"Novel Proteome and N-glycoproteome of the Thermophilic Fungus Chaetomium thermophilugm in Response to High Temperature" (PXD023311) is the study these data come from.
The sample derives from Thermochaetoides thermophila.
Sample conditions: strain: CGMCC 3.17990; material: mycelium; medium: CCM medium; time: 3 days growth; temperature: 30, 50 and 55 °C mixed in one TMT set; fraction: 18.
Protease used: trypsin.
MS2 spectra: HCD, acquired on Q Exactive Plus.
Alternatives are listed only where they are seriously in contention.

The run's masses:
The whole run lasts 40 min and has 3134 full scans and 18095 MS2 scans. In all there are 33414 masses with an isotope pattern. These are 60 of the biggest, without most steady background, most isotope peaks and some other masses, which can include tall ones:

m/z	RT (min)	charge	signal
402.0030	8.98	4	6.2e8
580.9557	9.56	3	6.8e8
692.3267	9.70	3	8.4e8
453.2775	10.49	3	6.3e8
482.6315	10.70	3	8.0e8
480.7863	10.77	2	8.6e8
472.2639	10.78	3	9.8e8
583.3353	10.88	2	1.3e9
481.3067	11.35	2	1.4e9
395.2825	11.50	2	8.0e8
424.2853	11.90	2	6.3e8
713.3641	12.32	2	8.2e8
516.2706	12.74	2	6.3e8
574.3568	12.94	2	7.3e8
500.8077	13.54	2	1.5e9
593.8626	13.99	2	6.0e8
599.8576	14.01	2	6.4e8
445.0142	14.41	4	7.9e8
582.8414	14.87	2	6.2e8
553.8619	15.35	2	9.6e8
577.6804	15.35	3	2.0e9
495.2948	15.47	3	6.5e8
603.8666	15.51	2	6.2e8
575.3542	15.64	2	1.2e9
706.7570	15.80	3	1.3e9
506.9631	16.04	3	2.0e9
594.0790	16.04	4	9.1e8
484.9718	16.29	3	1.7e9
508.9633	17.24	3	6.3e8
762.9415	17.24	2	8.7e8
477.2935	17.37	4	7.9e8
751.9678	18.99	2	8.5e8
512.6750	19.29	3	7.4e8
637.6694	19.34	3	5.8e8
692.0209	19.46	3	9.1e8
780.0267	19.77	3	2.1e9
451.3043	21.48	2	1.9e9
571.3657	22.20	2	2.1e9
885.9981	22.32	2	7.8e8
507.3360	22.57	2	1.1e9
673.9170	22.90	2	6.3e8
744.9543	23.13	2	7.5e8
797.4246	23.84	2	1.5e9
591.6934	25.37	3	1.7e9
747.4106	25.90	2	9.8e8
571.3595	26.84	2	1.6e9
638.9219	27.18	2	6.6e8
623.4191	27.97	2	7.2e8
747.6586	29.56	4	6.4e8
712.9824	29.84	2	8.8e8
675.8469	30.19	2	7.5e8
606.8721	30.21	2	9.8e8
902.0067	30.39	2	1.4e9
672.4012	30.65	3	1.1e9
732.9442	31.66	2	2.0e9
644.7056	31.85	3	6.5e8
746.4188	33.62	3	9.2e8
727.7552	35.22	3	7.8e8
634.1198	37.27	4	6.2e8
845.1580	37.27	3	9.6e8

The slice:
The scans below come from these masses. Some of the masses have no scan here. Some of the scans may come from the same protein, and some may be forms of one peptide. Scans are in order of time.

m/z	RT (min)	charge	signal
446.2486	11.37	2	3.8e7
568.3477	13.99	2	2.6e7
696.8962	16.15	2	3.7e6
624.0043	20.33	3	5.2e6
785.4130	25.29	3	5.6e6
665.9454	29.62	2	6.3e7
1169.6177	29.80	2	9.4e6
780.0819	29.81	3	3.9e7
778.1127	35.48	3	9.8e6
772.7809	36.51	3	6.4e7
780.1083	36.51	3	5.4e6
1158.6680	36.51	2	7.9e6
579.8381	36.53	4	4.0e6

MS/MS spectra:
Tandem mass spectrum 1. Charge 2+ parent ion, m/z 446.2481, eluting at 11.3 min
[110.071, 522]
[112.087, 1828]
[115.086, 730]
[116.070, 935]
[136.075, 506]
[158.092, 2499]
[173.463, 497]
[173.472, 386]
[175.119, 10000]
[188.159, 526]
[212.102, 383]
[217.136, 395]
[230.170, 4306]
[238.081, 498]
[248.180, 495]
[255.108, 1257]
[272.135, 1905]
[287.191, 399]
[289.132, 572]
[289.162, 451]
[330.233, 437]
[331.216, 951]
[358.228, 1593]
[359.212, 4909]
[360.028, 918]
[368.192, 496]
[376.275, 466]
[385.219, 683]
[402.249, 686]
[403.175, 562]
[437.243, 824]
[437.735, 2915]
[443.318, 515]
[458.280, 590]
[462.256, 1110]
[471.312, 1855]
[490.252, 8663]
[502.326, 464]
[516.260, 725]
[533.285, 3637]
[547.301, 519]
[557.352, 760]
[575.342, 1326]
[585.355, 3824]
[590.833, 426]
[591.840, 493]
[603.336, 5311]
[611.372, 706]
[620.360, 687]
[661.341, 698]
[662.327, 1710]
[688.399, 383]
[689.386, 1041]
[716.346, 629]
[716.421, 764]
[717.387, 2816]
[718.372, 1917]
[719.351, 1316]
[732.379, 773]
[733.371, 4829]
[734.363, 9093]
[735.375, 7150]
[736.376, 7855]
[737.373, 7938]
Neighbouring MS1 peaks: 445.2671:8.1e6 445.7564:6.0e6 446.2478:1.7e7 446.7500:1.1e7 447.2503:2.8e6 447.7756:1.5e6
Shortlist: not identified

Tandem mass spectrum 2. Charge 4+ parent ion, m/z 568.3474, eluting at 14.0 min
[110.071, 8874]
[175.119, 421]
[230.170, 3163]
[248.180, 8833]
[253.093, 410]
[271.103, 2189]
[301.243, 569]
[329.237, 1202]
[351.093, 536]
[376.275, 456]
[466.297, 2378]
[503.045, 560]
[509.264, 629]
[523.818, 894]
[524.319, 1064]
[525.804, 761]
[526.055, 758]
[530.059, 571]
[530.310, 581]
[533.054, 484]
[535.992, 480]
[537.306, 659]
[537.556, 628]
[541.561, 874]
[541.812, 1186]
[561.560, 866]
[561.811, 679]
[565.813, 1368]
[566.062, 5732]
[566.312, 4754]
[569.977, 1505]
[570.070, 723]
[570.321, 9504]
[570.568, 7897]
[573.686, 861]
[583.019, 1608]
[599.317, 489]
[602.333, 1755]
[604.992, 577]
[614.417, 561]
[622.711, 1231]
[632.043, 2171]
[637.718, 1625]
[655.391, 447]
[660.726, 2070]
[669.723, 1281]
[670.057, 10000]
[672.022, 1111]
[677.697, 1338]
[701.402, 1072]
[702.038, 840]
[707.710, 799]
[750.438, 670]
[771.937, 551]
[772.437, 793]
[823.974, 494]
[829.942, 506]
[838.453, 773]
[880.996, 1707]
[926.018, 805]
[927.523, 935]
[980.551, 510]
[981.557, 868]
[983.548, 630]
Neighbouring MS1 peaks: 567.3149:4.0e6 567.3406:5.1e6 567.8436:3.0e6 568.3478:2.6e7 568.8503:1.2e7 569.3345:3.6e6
Shortlist: no reliable match

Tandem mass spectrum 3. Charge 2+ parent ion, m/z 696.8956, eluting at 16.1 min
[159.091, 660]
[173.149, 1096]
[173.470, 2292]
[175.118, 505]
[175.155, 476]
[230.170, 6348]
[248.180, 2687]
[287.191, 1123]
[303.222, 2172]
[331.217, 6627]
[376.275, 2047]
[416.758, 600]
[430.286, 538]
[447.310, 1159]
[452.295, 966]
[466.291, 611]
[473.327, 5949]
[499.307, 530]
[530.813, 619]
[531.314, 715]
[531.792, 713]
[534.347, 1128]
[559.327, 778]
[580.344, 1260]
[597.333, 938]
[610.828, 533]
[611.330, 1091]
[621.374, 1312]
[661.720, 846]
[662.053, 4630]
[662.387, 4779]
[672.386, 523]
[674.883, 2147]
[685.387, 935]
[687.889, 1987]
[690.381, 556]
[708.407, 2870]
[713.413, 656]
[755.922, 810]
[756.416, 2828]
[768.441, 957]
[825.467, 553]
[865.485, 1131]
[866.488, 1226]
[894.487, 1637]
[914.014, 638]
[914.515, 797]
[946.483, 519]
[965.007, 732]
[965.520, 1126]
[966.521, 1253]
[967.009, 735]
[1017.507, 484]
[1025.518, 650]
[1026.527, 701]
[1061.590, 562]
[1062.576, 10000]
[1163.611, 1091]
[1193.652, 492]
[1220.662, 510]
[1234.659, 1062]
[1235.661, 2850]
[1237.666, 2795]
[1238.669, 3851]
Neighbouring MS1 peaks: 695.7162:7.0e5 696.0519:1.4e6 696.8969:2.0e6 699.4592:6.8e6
Shortlist:
- (tmt)-TPAWSSSAK(tmt) - very high, 99%
Assignments:
[159.091, 660] [immonium W]
[173.149, 1096] [n/a]
[173.470, 2292] [n/a]
[175.118, 505] [n/a]
[175.155, 476] [n/a]
[230.170, 6348] [whole tag]
[248.180, 2687] [n/a]
[287.191, 1123] [n/a]
[303.222, 2172] [a1]
[331.217, 6627] [b1]
[376.275, 2047] [y1]
[416.758, 600] [n/a]
[430.286, 538] [y2-NH3]
[447.310, 1159] [y2]
[452.295, 966] [n/a]
[466.291, 611] [n/a]
[473.327, 5949] [n/a]
[499.307, 530] [b3]
[530.813, 619] [n/a]
[531.314, 715] [n/a]
[531.792, 713] [y8^2+]
[534.347, 1128] [y3]
[559.327, 778] [n/a]
[580.344, 1260] [n/a]
[597.333, 938] [n/a]
[610.828, 533] [n/a]
[611.330, 1091] [n/a]
[621.374, 1312] [y4]
[661.720, 846] [n/a]
[662.053, 4630] [n/a]
[662.387, 4779] [n/a]
[672.386, 523] [n/a]
[674.883, 2147] [n/a]
[685.387, 935] [b4]
[687.889, 1987] [precursor-H2O^2+]
[690.381, 556] [n/a]
[708.407, 2870] [y5]
[713.413, 656] [n/a]
[755.922, 810] [n/a]
[756.416, 2828] [n/a]
[768.441, 957] [n/a]
[825.467, 553] [n/a]
[865.485, 1131] [n/a]
[866.488, 1226] [n/a]
[894.487, 1637] [y6]
[914.014, 638] [n/a]
[914.515, 797] [n/a]
[946.483, 519] [b7]
[965.007, 732] [n/a]
[965.520, 1126] [y7]
[966.521, 1253] [y7 iso1]
[967.009, 735] [n/a]
[1017.507, 484] [b8]
[1025.518, 650] [n/a]
[1026.527, 701] [n/a]
[1061.590, 562] [n/a]
[1062.576, 10000] [y8]
[1163.611, 1091] [n/a]
[1193.652, 492] [n/a]
[1220.662, 510] [n/a]
[1234.659, 1062] [n/a]
[1235.661, 2850] [n/a]
[1237.666, 2795] [n/a]
[1238.669, 3851] [n/a]

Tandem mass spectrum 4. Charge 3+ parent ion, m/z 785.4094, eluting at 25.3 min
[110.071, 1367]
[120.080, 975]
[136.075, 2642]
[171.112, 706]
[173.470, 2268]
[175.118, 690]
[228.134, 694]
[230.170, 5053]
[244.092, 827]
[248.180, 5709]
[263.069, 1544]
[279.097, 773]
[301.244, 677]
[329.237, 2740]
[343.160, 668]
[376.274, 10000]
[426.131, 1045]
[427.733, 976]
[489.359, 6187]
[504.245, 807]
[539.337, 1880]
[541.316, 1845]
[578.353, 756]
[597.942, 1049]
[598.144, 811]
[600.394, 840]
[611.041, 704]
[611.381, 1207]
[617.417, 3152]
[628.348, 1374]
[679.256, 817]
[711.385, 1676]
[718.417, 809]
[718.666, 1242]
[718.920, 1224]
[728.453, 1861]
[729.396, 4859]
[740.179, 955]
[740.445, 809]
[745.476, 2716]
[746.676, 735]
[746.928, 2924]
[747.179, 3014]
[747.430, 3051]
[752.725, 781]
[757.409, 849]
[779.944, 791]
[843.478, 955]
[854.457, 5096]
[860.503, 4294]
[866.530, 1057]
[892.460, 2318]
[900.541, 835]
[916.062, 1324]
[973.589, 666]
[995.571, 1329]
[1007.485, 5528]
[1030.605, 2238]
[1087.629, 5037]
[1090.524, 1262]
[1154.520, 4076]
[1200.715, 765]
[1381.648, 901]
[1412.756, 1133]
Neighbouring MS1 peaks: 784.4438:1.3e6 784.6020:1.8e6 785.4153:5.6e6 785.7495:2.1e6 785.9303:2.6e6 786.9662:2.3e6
Shortlist:
- (tmt)-VPDSTYDM(ox)IGGLDQQIK(tmt) - high, 90%
Assignments:
[110.071, 1367] [n/a]
[120.080, 975] [n/a]
[136.075, 2642] [immonium Y]
[171.112, 706] [internal IG]
[173.470, 2268] [n/a]
[175.118, 690] [n/a]
[228.134, 694] [internal IGG]
[230.170, 5053] [whole tag]
[244.092, 827] [internal DQ]
[248.180, 5709] [n/a]
[263.069, 1544] [internal DM(ox)]
[279.097, 773] [internal YD]
[301.244, 677] [a1]
[329.237, 2740] [b1]
[343.160, 668] [internal GGLD]
[376.274, 10000] [y1]
[426.131, 1045] [internal YDM(ox)]
[427.733, 976] [n/a]
[489.359, 6187] [y2]
[504.245, 807] [n/a]
[539.337, 1880] [n/a]
[541.316, 1845] [b3]
[578.353, 756] [n/a]
[597.942, 1049] [n/a]
[598.144, 811] [n/a]
[600.394, 840] [y3-NH3]
[611.041, 704] [n/a]
[611.381, 1207] [n/a]
[617.417, 3152] [y3]
[628.348, 1374] [b4]
[679.256, 817] [internal PDSTYD]
[711.385, 1676] [b5-H2O]
[718.417, 809] [n/a]
[718.666, 1242] [n/a]
[718.920, 1224] [n/a]
[728.453, 1861] [y4-NH3]
[729.396, 4859] [b5]
[740.179, 955] [n/a]
[740.445, 809] [n/a]
[745.476, 2716] [y4]
[746.676, 735] [n/a]
[746.928, 2924] [n/a]
[747.179, 3014] [n/a]
[747.430, 3051] [n/a]
[752.725, 781] [n/a]
[757.409, 849] [n/a]
[779.944, 791] [n/a]
[843.478, 955] [y5-NH3]
[854.457, 5096] [n/a]
[860.503, 4294] [y5]
[866.530, 1057] [n/a]
[892.460, 2318] [b6]
[900.541, 835] [n/a]
[916.062, 1324] [n/a]
[973.589, 666] [y6]
[995.571, 1329] [n/a]
[1007.485, 5528] [b7]
[1030.605, 2238] [y7]
[1087.629, 5037] [y8]
[1090.524, 1262] [b8-CH4SO]
[1154.520, 4076] [b8]
[1200.715, 765] [y9]
[1381.648, 901] [b11]
[1412.756, 1133] [n/a]

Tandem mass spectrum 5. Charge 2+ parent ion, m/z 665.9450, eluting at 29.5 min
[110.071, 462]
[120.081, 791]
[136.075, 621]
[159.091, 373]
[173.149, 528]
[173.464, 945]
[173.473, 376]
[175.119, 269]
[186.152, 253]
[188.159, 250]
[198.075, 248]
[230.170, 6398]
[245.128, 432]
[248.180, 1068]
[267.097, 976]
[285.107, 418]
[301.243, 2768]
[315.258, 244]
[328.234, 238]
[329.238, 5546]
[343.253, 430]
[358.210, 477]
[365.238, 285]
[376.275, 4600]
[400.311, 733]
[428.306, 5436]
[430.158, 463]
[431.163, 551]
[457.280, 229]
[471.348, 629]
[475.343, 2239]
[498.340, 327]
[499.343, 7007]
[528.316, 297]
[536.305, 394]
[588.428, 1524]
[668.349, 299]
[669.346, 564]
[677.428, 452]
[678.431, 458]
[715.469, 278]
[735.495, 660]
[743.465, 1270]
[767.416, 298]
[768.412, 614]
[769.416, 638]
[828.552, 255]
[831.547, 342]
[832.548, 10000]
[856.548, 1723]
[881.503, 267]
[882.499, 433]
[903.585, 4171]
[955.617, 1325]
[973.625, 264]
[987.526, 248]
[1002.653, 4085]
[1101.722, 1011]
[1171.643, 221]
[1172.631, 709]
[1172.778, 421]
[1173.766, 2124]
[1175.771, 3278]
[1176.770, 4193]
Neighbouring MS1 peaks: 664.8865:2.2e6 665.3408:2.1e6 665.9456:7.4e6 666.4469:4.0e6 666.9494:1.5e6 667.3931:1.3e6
Shortlist:
- (tmt)-VVAPFLVK(tmt) - very high, 99%
Assignments:
[110.071, 462] [n/a]
[120.081, 791] [immonium F]
[136.075, 621] [n/a]
[159.091, 373] [n/a]
[173.149, 528] [n/a]
[173.464, 945] [n/a]
[173.473, 376] [n/a]
[175.119, 269] [n/a]
[186.152, 253] [n/a]
[188.159, 250] [n/a]
[198.075, 248] [n/a]
[230.170, 6398] [whole tag]
[245.128, 432] [internal PF]
[248.180, 1068] [n/a]
[267.097, 976] [n/a]
[285.107, 418] [n/a]
[301.243, 2768] [a1]
[315.258, 244] [n/a]
[328.234, 238] [n/a]
[329.238, 5546] [b1]
[343.253, 430] [n/a]
[358.210, 477] [internal PFL]
[365.238, 285] [n/a]
[376.275, 4600] [y1]
[400.311, 733] [a2]
[428.306, 5436] [b2]
[430.158, 463] [n/a]
[431.163, 551] [n/a]
[457.280, 229] [internal PFLV]
[471.348, 629] [a3]
[475.343, 2239] [y2]
[498.340, 327] [n/a]
[499.343, 7007] [b3]
[528.316, 297] [n/a]
[536.305, 394] [n/a]
[588.428, 1524] [y3]
[668.349, 299] [n/a]
[669.346, 564] [n/a]
[677.428, 452] [n/a]
[678.431, 458] [n/a]
[715.469, 278] [a5]
[735.495, 660] [y4]
[743.465, 1270] [b5]
[767.416, 298] [n/a]
[768.412, 614] [n/a]
[769.416, 638] [n/a]
[828.552, 255] [a6]
[831.547, 342] [n/a]
[832.548, 10000] [y5]
[856.548, 1723] [b6]
[881.503, 267] [n/a]
[882.499, 433] [n/a]
[903.585, 4171] [y6]
[955.617, 1325] [b7]
[973.625, 264] [n/a]
[987.526, 248] [n/a]
[1002.653, 4085] [y7]
[1101.722, 1011] [n/a]
[1171.643, 221] [n/a]
[1172.631, 709] [n/a]
[1172.778, 421] [n/a]
[1173.766, 2124] [n/a]
[1175.771, 3278] [n/a]
[1176.770, 4193] [n/a]

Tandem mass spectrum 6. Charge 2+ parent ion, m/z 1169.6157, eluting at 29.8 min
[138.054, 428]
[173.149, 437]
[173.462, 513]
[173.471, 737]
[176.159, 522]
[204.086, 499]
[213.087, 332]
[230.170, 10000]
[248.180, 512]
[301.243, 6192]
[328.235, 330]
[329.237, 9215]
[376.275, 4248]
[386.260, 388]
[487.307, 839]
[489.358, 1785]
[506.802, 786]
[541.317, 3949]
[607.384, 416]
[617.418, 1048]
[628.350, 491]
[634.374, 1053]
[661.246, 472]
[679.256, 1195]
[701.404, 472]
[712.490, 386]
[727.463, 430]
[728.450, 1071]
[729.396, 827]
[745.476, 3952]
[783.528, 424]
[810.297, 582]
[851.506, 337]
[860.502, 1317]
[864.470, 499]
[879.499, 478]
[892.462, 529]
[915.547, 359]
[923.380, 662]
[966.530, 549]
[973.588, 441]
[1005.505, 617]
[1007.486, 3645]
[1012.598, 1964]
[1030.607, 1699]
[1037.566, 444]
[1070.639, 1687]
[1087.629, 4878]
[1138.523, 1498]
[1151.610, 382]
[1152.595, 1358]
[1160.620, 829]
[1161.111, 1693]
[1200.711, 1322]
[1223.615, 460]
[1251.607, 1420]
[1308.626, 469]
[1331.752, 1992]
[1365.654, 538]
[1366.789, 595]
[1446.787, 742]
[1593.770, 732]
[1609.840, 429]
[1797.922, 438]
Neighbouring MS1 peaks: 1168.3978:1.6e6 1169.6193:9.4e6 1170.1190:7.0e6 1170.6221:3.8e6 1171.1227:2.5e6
Relative to scan 4, this peptide measures about 15.99 Da lighter. Recurring here: scan 4's y2, y3, y4, y5, y6, y7, y8 and y9. Shifted by that mass: scan 4's b8 to 1138.523, b11 to 1365.654.
Shortlist:
- (tmt)-VPDSTYDMIGGLDQQIK(tmt) - very high, 99%
Assignments:
[138.054, 428] [n/a]
[173.149, 437] [n/a]
[173.462, 513] [n/a]
[173.471, 737] [n/a]
[176.159, 522] [n/a]
[204.086, 499] [n/a]
[213.087, 332] [internal PD]
[230.170, 10000] [whole tag]
[248.180, 512] [n/a]
[301.243, 6192] [a1]
[328.235, 330] [n/a]
[329.237, 9215] [b1]
[376.275, 4248] [y1]
[386.260, 388] [n/a]
[487.307, 839] [n/a]
[489.358, 1785] [y2]
[506.802, 786] [n/a]
[541.317, 3949] [b3]
[607.384, 416] [n/a]
[617.418, 1048] [y3]
[628.350, 491] [b4]
[634.374, 1053] [n/a]
[661.246, 472] [n/a]
[679.256, 1195] [internal PDSTYD]
[701.404, 472] [a5]
[712.490, 386] [n/a]
[727.463, 430] [y4-H2O]
[728.450, 1071] [y4-NH3]
[729.396, 827] [b5]
[745.476, 3952] [y4]
[783.528, 424] [n/a]
[810.297, 582] [n/a]
[851.506, 337] [n/a]
[860.502, 1317] [y5]
[864.470, 499] [a6]
[879.499, 478] [n/a]
[892.462, 529] [b6]
[915.547, 359] [n/a]
[923.380, 662] [n/a]
[966.530, 549] [n/a]
[973.588, 441] [y6]
[1005.505, 617] [y16^2+]
[1007.486, 3645] [b7]
[1012.598, 1964] [y7-H2O]
[1030.607, 1699] [y7]
[1037.566, 444] [n/a]
[1070.639, 1687] [n/a]
[1087.629, 4878] [y8]
[1138.523, 1498] [b8]
[1151.610, 382] [n/a]
[1152.595, 1358] [n/a]
[1160.620, 829] [precursor-H2O^2+]
[1161.111, 1693] [precursor-NH3^2+]
[1200.711, 1322] [y9]
[1223.615, 460] [a9]
[1251.607, 1420] [b9]
[1308.626, 469] [b10]
[1331.752, 1992] [y10]
[1365.654, 538] [b11]
[1366.789, 595] [n/a]
[1446.787, 742] [y11]
[1593.770, 732] [b13]
[1609.840, 429] [y12]
[1797.922, 438] [y14]

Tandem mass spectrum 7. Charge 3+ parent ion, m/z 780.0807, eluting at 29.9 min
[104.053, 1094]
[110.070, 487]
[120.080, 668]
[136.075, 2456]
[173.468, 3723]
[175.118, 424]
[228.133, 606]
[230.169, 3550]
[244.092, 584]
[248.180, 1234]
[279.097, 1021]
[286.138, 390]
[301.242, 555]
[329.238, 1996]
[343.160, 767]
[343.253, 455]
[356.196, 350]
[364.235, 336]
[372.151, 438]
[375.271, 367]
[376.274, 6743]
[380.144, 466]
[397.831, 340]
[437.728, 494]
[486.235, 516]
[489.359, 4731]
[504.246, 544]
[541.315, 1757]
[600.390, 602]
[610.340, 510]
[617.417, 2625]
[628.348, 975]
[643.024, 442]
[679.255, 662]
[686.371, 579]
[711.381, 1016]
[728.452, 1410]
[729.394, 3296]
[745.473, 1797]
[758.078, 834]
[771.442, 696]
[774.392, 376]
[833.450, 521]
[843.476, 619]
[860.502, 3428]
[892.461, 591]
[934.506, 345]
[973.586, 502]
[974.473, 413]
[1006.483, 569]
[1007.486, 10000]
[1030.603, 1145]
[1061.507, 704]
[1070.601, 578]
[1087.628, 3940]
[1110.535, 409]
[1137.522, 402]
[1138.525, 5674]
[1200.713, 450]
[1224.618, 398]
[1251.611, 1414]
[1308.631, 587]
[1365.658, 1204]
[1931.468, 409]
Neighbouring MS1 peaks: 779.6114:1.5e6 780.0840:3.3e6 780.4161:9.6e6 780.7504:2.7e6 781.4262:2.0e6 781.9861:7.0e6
Same neutral mass as scan 6, in a different charge state and at about the same time. Shared peaks include that scan's y2, y3, y4, y5, y6, y7, y8 and y9.
Shortlist:
- (tmt)-VPDSTYDMIGGLDQQIK(tmt) - very high, 99%
Assignments:
[104.053, 1094] [immonium M]
[110.070, 487] [n/a]
[120.080, 668] [n/a]
[136.075, 2456] [immonium Y]
[173.468, 3723] [n/a]
[175.118, 424] [n/a]
[228.133, 606] [internal IGG]
[230.169, 3550] [whole tag]
[244.092, 584] [internal DQ]
[248.180, 1234] [n/a]
[279.097, 1021] [internal YD]
[286.138, 390] [internal GLD]
[301.242, 555] [a1]
[329.238, 1996] [b1]
[343.160, 767] [internal GGLD]
[343.253, 455] [n/a]
[356.196, 350] [n/a]
[364.235, 336] [n/a]
[372.151, 438] [internal DQQ]
[375.271, 367] [n/a]
[376.274, 6743] [y1]
[380.144, 466] [internal TYD]
[397.831, 340] [n/a]
[437.728, 494] [n/a]
[486.235, 516] [n/a]
[489.359, 4731] [y2]
[504.246, 544] [n/a]
[541.315, 1757] [b3]
[600.390, 602] [y3-NH3]
[610.340, 510] [b4-H2O]
[617.417, 2625] [y3]
[628.348, 975] [b4]
[643.024, 442] [n/a]
[679.255, 662] [internal PDSTYD]
[686.371, 579] [n/a]
[711.381, 1016] [b5-H2O]
[728.452, 1410] [y4-NH3]
[729.394, 3296] [b5]
[745.473, 1797] [y4]
[758.078, 834] [n/a]
[771.442, 696] [n/a]
[774.392, 376] [n/a]
[833.450, 521] [n/a]
[843.476, 619] [y5-NH3]
[860.502, 3428] [y5]
[892.461, 591] [b6]
[934.506, 345] [n/a]
[973.586, 502] [y6]
[974.473, 413] [n/a]
[1006.483, 569] [n/a]
[1007.486, 10000] [b7]
[1030.603, 1145] [y7]
[1061.507, 704] [n/a]
[1070.601, 578] [y8-NH3]
[1087.628, 3940] [y8]
[1110.535, 409] [a8]
[1137.522, 402] [n/a]
[1138.525, 5674] [b8]
[1200.713, 450] [y9]
[1224.618, 398] [n/a]
[1251.611, 1414] [b9]
[1308.631, 587] [b10]
[1365.658, 1204] [b11]
[1931.468, 409] [n/a]

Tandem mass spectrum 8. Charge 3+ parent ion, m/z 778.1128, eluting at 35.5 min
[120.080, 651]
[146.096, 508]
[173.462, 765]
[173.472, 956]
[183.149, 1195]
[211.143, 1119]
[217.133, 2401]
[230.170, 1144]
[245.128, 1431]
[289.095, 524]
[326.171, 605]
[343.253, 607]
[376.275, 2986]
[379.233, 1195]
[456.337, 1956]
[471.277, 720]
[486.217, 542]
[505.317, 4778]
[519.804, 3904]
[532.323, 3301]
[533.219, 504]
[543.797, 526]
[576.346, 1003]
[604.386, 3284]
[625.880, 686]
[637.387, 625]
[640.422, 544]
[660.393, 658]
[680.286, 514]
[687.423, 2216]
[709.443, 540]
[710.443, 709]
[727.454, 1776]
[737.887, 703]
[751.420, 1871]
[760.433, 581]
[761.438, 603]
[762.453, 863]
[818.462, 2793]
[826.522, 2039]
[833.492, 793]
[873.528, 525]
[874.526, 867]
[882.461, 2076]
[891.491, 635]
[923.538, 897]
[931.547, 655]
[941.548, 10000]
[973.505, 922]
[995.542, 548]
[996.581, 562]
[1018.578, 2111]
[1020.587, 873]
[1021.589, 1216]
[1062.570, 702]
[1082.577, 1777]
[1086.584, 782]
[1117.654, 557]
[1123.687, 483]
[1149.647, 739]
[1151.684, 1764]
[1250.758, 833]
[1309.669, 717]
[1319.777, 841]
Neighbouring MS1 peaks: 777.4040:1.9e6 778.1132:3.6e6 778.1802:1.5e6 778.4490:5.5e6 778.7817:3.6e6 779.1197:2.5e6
Shortlist:
- (tmt)-ILPSSVDPLVSLMM(ox)VEK(tmt) - very high, 98%
Assignments:
[120.080, 651] [n/a]
[146.096, 508] [n/a]
[173.462, 765] [n/a]
[173.472, 956] [n/a]
[183.149, 1195] [internal LP-CO]
[211.143, 1119] [internal LP]
[217.133, 2401] [n/a]
[230.170, 1144] [whole tag]
[245.128, 1431] [n/a]
[289.095, 524] [n/a]
[326.171, 605] [internal DPL]
[343.253, 607] [b1]
[376.275, 2986] [y1]
[379.233, 1195] [n/a]
[456.337, 1956] [b2]
[471.277, 720] [n/a]
[486.217, 542] [internal PSSVD]
[505.317, 4778] [y2]
[519.804, 3904] [n/a]
[532.323, 3301] [n/a]
[533.219, 504] [n/a]
[543.797, 526] [n/a]
[576.346, 1003] [n/a]
[604.386, 3284] [y3]
[625.880, 686] [n/a]
[637.387, 625] [n/a]
[640.422, 544] [b4]
[660.393, 658] [n/a]
[680.286, 514] [n/a]
[687.423, 2216] [y4-CH4SO]
[709.443, 540] [b5-H2O]
[710.443, 709] [n/a]
[727.454, 1776] [b5]
[737.887, 703] [n/a]
[751.420, 1871] [y4]
[760.433, 581] [n/a]
[761.438, 603] [n/a]
[762.453, 863] [n/a]
[818.462, 2793] [y5-CH4SO]
[826.522, 2039] [b6]
[833.492, 793] [n/a]
[873.528, 525] [n/a]
[874.526, 867] [n/a]
[882.461, 2076] [y5]
[891.491, 635] [n/a]
[923.538, 897] [b7-H2O]
[931.547, 655] [y6-CH4SO]
[941.548, 10000] [b7]
[973.505, 922] [n/a]
[995.542, 548] [y6]
[996.581, 562] [n/a]
[1018.578, 2111] [y7-CH4SO]
[1020.587, 873] [b8-H2O]
[1021.589, 1216] [n/a]
[1062.570, 702] [n/a]
[1082.577, 1777] [y7]
[1086.584, 782] [n/a]
[1117.654, 557] [y8-CH4SO]
[1123.687, 483] [a9]
[1149.647, 739] [n/a]
[1151.684, 1764] [b9]
[1250.758, 833] [b10]
[1309.669, 717] [n/a]
[1319.777, 841] [b11-H2O]

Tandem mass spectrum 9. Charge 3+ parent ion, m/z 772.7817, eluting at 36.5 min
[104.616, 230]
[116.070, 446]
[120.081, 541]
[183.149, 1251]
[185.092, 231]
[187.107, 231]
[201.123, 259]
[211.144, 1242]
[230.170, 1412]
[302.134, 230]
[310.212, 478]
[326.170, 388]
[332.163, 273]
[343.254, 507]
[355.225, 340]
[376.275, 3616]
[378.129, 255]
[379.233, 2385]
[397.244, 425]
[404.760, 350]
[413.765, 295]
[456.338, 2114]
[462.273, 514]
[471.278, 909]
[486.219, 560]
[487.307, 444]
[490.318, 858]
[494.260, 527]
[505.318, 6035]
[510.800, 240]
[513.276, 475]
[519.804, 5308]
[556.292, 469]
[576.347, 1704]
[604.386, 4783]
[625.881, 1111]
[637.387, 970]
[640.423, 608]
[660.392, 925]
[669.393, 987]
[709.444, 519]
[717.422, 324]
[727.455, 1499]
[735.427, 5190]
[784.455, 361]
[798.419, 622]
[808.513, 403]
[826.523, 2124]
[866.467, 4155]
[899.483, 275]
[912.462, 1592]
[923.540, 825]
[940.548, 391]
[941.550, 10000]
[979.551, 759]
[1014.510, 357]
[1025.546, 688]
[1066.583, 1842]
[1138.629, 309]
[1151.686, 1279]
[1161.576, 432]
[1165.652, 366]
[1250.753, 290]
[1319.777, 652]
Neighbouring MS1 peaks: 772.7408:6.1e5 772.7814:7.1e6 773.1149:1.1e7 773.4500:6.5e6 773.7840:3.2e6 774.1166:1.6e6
Compared with scan 8, the neutral mass is about 15.99 Da lighter. Recurring here: that scan's b5, b6, b7, b9, b10, y1, y2 and y3. Moved by the same mass: scan 8's y4 to 735.427, y5 to 866.467, y6 to 979.551, y7 to 1066.583.
Shortlist:
- (tmt)-ILPSSVDPLVSLMMVEK(tmt) - very high, 99%
Assignments:
[104.616, 230] [n/a]
[116.070, 446] [n/a]
[120.081, 541] [n/a]
[183.149, 1251] [internal LP-CO]
[185.092, 231] [internal PS]
[187.107, 231] [internal SV]
[201.123, 259] [internal SL]
[211.144, 1242] [internal LP]
[230.170, 1412] [whole tag]
[302.134, 230] [internal SVD]
[310.212, 478] [internal PLV]
[326.170, 388] [internal DPL]
[332.163, 273] [internal SLM]
[343.254, 507] [b1]
[355.225, 340] [n/a]
[376.275, 3616] [y1]
[378.129, 255] [n/a]
[379.233, 2385] [n/a]
[397.244, 425] [internal PLVS]
[404.760, 350] [n/a]
[413.765, 295] [n/a]
[456.338, 2114] [b2]
[462.273, 514] [n/a]
[471.278, 909] [n/a]
[486.219, 560] [internal PSSVD]
[487.307, 444] [y2-H2O]
[490.318, 858] [n/a]
[494.260, 527] [n/a]
[505.318, 6035] [y2]
[510.800, 240] [n/a]
[513.276, 475] [n/a]
[519.804, 5308] [n/a]
[556.292, 469] [n/a]
[576.347, 1704] [n/a]
[604.386, 4783] [y3]
[625.881, 1111] [n/a]
[637.387, 970] [n/a]
[640.423, 608] [b4]
[660.392, 925] [n/a]
[669.393, 987] [n/a]
[709.444, 519] [b5-H2O]
[717.422, 324] [y4-H2O]
[727.455, 1499] [b5]
[735.427, 5190] [y4]
[784.455, 361] [n/a]
[798.419, 622] [n/a]
[808.513, 403] [b6-H2O]
[826.523, 2124] [b6]
[866.467, 4155] [y5]
[899.483, 275] [n/a]
[912.462, 1592] [n/a]
[923.540, 825] [b7-H2O]
[940.548, 391] [n/a]
[941.550, 10000] [b7]
[979.551, 759] [y6]
[1014.510, 357] [n/a]
[1025.546, 688] [n/a]
[1066.583, 1842] [y7]
[1138.629, 309] [n/a]
[1151.686, 1279] [b9]
[1161.576, 432] [n/a]
[1165.652, 366] [y8]
[1250.753, 290] [b10]
[1319.777, 652] [b11-H2O]

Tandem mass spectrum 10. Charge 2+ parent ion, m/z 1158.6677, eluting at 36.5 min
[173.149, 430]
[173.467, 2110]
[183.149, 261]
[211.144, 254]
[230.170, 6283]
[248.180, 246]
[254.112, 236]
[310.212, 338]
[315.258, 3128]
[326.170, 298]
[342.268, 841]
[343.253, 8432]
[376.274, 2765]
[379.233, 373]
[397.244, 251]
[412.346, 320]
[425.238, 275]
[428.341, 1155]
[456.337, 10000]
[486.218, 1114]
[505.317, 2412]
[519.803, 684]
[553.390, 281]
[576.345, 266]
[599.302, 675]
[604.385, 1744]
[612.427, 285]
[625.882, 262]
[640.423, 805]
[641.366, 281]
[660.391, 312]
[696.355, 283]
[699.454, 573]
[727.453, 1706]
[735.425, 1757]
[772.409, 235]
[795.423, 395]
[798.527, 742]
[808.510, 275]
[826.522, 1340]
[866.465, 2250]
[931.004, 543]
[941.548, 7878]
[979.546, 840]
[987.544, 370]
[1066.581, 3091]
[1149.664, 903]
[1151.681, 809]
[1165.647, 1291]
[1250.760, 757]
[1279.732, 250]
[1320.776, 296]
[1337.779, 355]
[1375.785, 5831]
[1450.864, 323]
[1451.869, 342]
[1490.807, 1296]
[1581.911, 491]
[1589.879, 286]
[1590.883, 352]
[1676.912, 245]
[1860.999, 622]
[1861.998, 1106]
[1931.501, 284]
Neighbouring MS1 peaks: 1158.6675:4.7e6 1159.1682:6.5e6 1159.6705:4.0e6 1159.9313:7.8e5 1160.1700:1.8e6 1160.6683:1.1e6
Same neutral mass as scan 9, at another charge and at about the same time. Shared peaks include scan 9's y1, y2, y3, y4, y5, y6, y7 and y8.
Shortlist:
- (tmt)-ILPSSVDPLVSLMMVEK(tmt) - very high, 99%
Assignments:
[173.149, 430] [n/a]
[173.467, 2110] [n/a]
[183.149, 261] [internal LP-CO]
[211.144, 254] [internal LP]
[230.170, 6283] [whole tag]
[248.180, 246] [n/a]
[254.112, 236] [n/a]
[310.212, 338] [internal PLV]
[315.258, 3128] [a1]
[326.170, 298] [internal DPL]
[342.268, 841] [n/a]
[343.253, 8432] [b1]
[376.274, 2765] [y1]
[379.233, 373] [n/a]
[397.244, 251] [internal PLVS]
[412.346, 320] [n/a]
[425.238, 275] [internal VDPL]
[428.341, 1155] [a2]
[456.337, 10000] [b2]
[486.218, 1114] [internal PSSVD]
[505.317, 2412] [y2]
[519.803, 684] [n/a]
[553.390, 281] [b3]
[576.345, 266] [n/a]
[599.302, 675] [n/a]
[604.385, 1744] [y3]
[612.427, 285] [a4]
[625.882, 262] [n/a]
[640.423, 805] [b4]
[641.366, 281] [internal PLVSLM]
[660.391, 312] [n/a]
[696.355, 283] [n/a]
[699.454, 573] [a5]
[727.453, 1706] [b5]
[735.425, 1757] [y4]
[772.409, 235] [n/a]
[795.423, 395] [n/a]
[798.527, 742] [a6]
[808.510, 275] [b6-H2O]
[826.522, 1340] [b6]
[866.465, 2250] [y5]
[931.004, 543] [y15^2+]
[941.548, 7878] [b7]
[979.546, 840] [y6]
[987.544, 370] [y16^2+]
[1066.581, 3091] [y7]
[1149.664, 903] [precursor-H2O^2+]
[1151.681, 809] [b9]
[1165.647, 1291] [y8]
[1250.760, 757] [b10]
[1279.732, 250] [n/a]
[1320.776, 296] [n/a]
[1337.779, 355] [b11]
[1375.785, 5831] [y10]
[1450.864, 323] [b12]
[1451.869, 342] [b12 iso1]
[1490.807, 1296] [y11]
[1581.911, 491] [b13]
[1589.879, 286] [y12]
[1590.883, 352] [y12 iso1]
[1676.912, 245] [y13]
[1860.999, 622] [y15]
[1861.998, 1106] [y15 iso1]
[1931.501, 284] [n/a]

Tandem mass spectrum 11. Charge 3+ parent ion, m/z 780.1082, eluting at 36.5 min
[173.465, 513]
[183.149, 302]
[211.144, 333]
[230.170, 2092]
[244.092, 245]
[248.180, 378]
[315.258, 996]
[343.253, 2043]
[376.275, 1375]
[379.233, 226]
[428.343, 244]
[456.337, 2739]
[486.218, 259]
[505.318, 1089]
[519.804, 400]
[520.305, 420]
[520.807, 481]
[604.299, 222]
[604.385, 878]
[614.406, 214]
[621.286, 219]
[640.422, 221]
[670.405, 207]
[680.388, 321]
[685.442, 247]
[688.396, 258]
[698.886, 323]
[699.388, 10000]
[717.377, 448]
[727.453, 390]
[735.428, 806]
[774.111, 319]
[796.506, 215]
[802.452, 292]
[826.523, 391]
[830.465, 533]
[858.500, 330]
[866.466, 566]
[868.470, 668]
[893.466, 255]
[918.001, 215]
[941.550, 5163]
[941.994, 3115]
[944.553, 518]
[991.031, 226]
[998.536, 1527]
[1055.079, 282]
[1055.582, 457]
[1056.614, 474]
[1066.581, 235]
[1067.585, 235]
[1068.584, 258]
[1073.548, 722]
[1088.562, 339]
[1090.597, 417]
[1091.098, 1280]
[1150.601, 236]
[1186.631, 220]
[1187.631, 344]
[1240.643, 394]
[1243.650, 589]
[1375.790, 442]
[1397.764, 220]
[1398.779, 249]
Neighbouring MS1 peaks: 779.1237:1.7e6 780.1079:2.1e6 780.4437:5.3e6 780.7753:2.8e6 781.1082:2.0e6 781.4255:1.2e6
Shortlist: no confident match

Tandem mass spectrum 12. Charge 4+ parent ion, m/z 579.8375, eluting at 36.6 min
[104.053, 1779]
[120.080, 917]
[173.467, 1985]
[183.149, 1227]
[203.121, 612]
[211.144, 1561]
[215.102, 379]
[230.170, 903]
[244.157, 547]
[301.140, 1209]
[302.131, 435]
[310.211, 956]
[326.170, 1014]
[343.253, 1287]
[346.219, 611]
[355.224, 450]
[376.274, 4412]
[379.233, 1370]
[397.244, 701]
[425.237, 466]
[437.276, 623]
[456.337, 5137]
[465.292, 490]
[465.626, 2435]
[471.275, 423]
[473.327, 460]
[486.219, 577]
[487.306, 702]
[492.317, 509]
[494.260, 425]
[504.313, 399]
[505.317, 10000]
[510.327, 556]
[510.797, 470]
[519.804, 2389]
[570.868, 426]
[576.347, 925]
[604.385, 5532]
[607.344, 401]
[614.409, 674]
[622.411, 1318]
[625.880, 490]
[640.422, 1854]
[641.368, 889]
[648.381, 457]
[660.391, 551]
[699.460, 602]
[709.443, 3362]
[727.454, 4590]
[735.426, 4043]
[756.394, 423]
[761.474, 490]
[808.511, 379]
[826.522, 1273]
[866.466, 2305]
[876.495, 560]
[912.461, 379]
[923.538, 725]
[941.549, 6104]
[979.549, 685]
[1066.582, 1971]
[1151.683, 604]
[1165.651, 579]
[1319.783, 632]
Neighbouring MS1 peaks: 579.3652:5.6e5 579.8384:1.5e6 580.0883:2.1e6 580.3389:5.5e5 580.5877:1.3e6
Same neutral mass as scan 10, at another charge and at about the same time. Shared peaks include that scan's y1, y2, y3, y4, y5, y6, y7 and y8.
Shortlist:
- (tmt)-ILPSSVDPLVSLMMVEK(tmt) - very high, 99%
Assignments:
[104.053, 1779] [immonium M]
[120.080, 917] [n/a]
[173.467, 1985] [n/a]
[183.149, 1227] [internal LP-CO]
[203.121, 612] [n/a]
[211.144, 1561] [internal LP]
[215.102, 379] [internal VD]
[230.170, 903] [whole tag]
[244.157, 547] [y2-H2O^2+]
[301.140, 1209] [n/a]
[302.131, 435] [n/a]
[310.211, 956] [internal PLV]
[326.170, 1014] [internal DPL]
[343.253, 1287] [b1]
[346.219, 611] [n/a]
[355.224, 450] [n/a]
[376.274, 4412] [y1]
[379.233, 1370] [n/a]
[397.244, 701] [internal PLVS]
[425.237, 466] [internal VDPL]
[437.276, 623] [n/a]
[456.337, 5137] [b2]
[465.292, 490] [n/a]
[465.626, 2435] [n/a]
[471.275, 423] [n/a]
[473.327, 460] [n/a]
[486.219, 577] [internal PSSVD]
[487.306, 702] [y2-H2O]
[492.317, 509] [n/a]
[494.260, 425] [n/a]
[504.313, 399] [n/a]
[505.317, 10000] [y2]
[510.327, 556] [internal PLVSL]
[510.797, 470] [n/a]
[519.804, 2389] [n/a]
[570.868, 426] [n/a]
[576.347, 925] [n/a]
[604.385, 5532] [y3]
[607.344, 401] [n/a]
[614.409, 674] [n/a]
[622.411, 1318] [b4-H2O]
[625.880, 490] [n/a]
[640.422, 1854] [b4]
[641.368, 889] [internal PLVSLM]
[648.381, 457] [n/a]
[660.391, 551] [n/a]
[699.460, 602] [a5]
[709.443, 3362] [b5-H2O]
[727.454, 4590] [b5]
[735.426, 4043] [y4]
[756.394, 423] [n/a]
[761.474, 490] [n/a]
[808.511, 379] [b6-H2O]
[826.522, 1273] [b6]
[866.466, 2305] [y5]
[876.495, 560] [n/a]
[912.461, 379] [n/a]
[923.538, 725] [b7-H2O]
[941.549, 6104] [b7]
[979.549, 685] [y6]
[1066.582, 1971] [y7]
[1151.683, 604] [b9]
[1165.651, 579] [y8]
[1319.783, 632] [b11-H2O]

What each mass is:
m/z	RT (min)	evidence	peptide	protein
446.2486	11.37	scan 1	not assigned	-
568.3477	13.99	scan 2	not assigned	-
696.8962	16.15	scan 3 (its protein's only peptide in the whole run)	(tmt)-TPAWSSSAK(tmt)	Transcription elongation factor SPT5 (G0S2P9) (rests on one peptide)
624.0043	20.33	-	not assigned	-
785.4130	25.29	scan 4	(tmt)-VPDSTYDM(ox)IGGLDQQIK(tmt)	26S proteasome regulatory subunit 8 homolog (G0RYS1)
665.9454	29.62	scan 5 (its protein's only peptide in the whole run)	(tmt)-VVAPFLVK(tmt)	Very-long-chain 3-oxoacyl-CoA reductase (G0S7B5) (rests on one peptide)
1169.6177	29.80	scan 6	(tmt)-VPDSTYDMIGGLDQQIK(tmt)	26S proteasome regulatory subunit 8 homolog (G0RYS1)
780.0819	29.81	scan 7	(tmt)-VPDSTYDMIGGLDQQIK(tmt)	26S proteasome regulatory subunit 8 homolog (G0RYS1)
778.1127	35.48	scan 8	(tmt)-ILPSSVDPLVSLMM(ox)VEK(tmt)	26S proteasome regulatory subunit 8 homolog (G0RYS1)
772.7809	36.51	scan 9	(tmt)-ILPSSVDPLVSLMMVEK(tmt)	26S proteasome regulatory subunit 8 homolog (G0RYS1)
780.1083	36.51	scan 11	not assigned	-
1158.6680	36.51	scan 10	(tmt)-ILPSSVDPLVSLMMVEK(tmt)	26S proteasome regulatory subunit 8 homolog (G0RYS1)
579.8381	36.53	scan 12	(tmt)-ILPSSVDPLVSLMMVEK(tmt)	26S proteasome regulatory subunit 8 homolog (G0RYS1)

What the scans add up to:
- Scans 4, 6, 7, 8, 9, 10 and 12: 2 peptides of 26S proteasome regulatory subunit 8 homolog (CTHT_0007690, G0RYS1, Chaetomium thermophilum). These scans cover residues 109-142 of its 389 residues.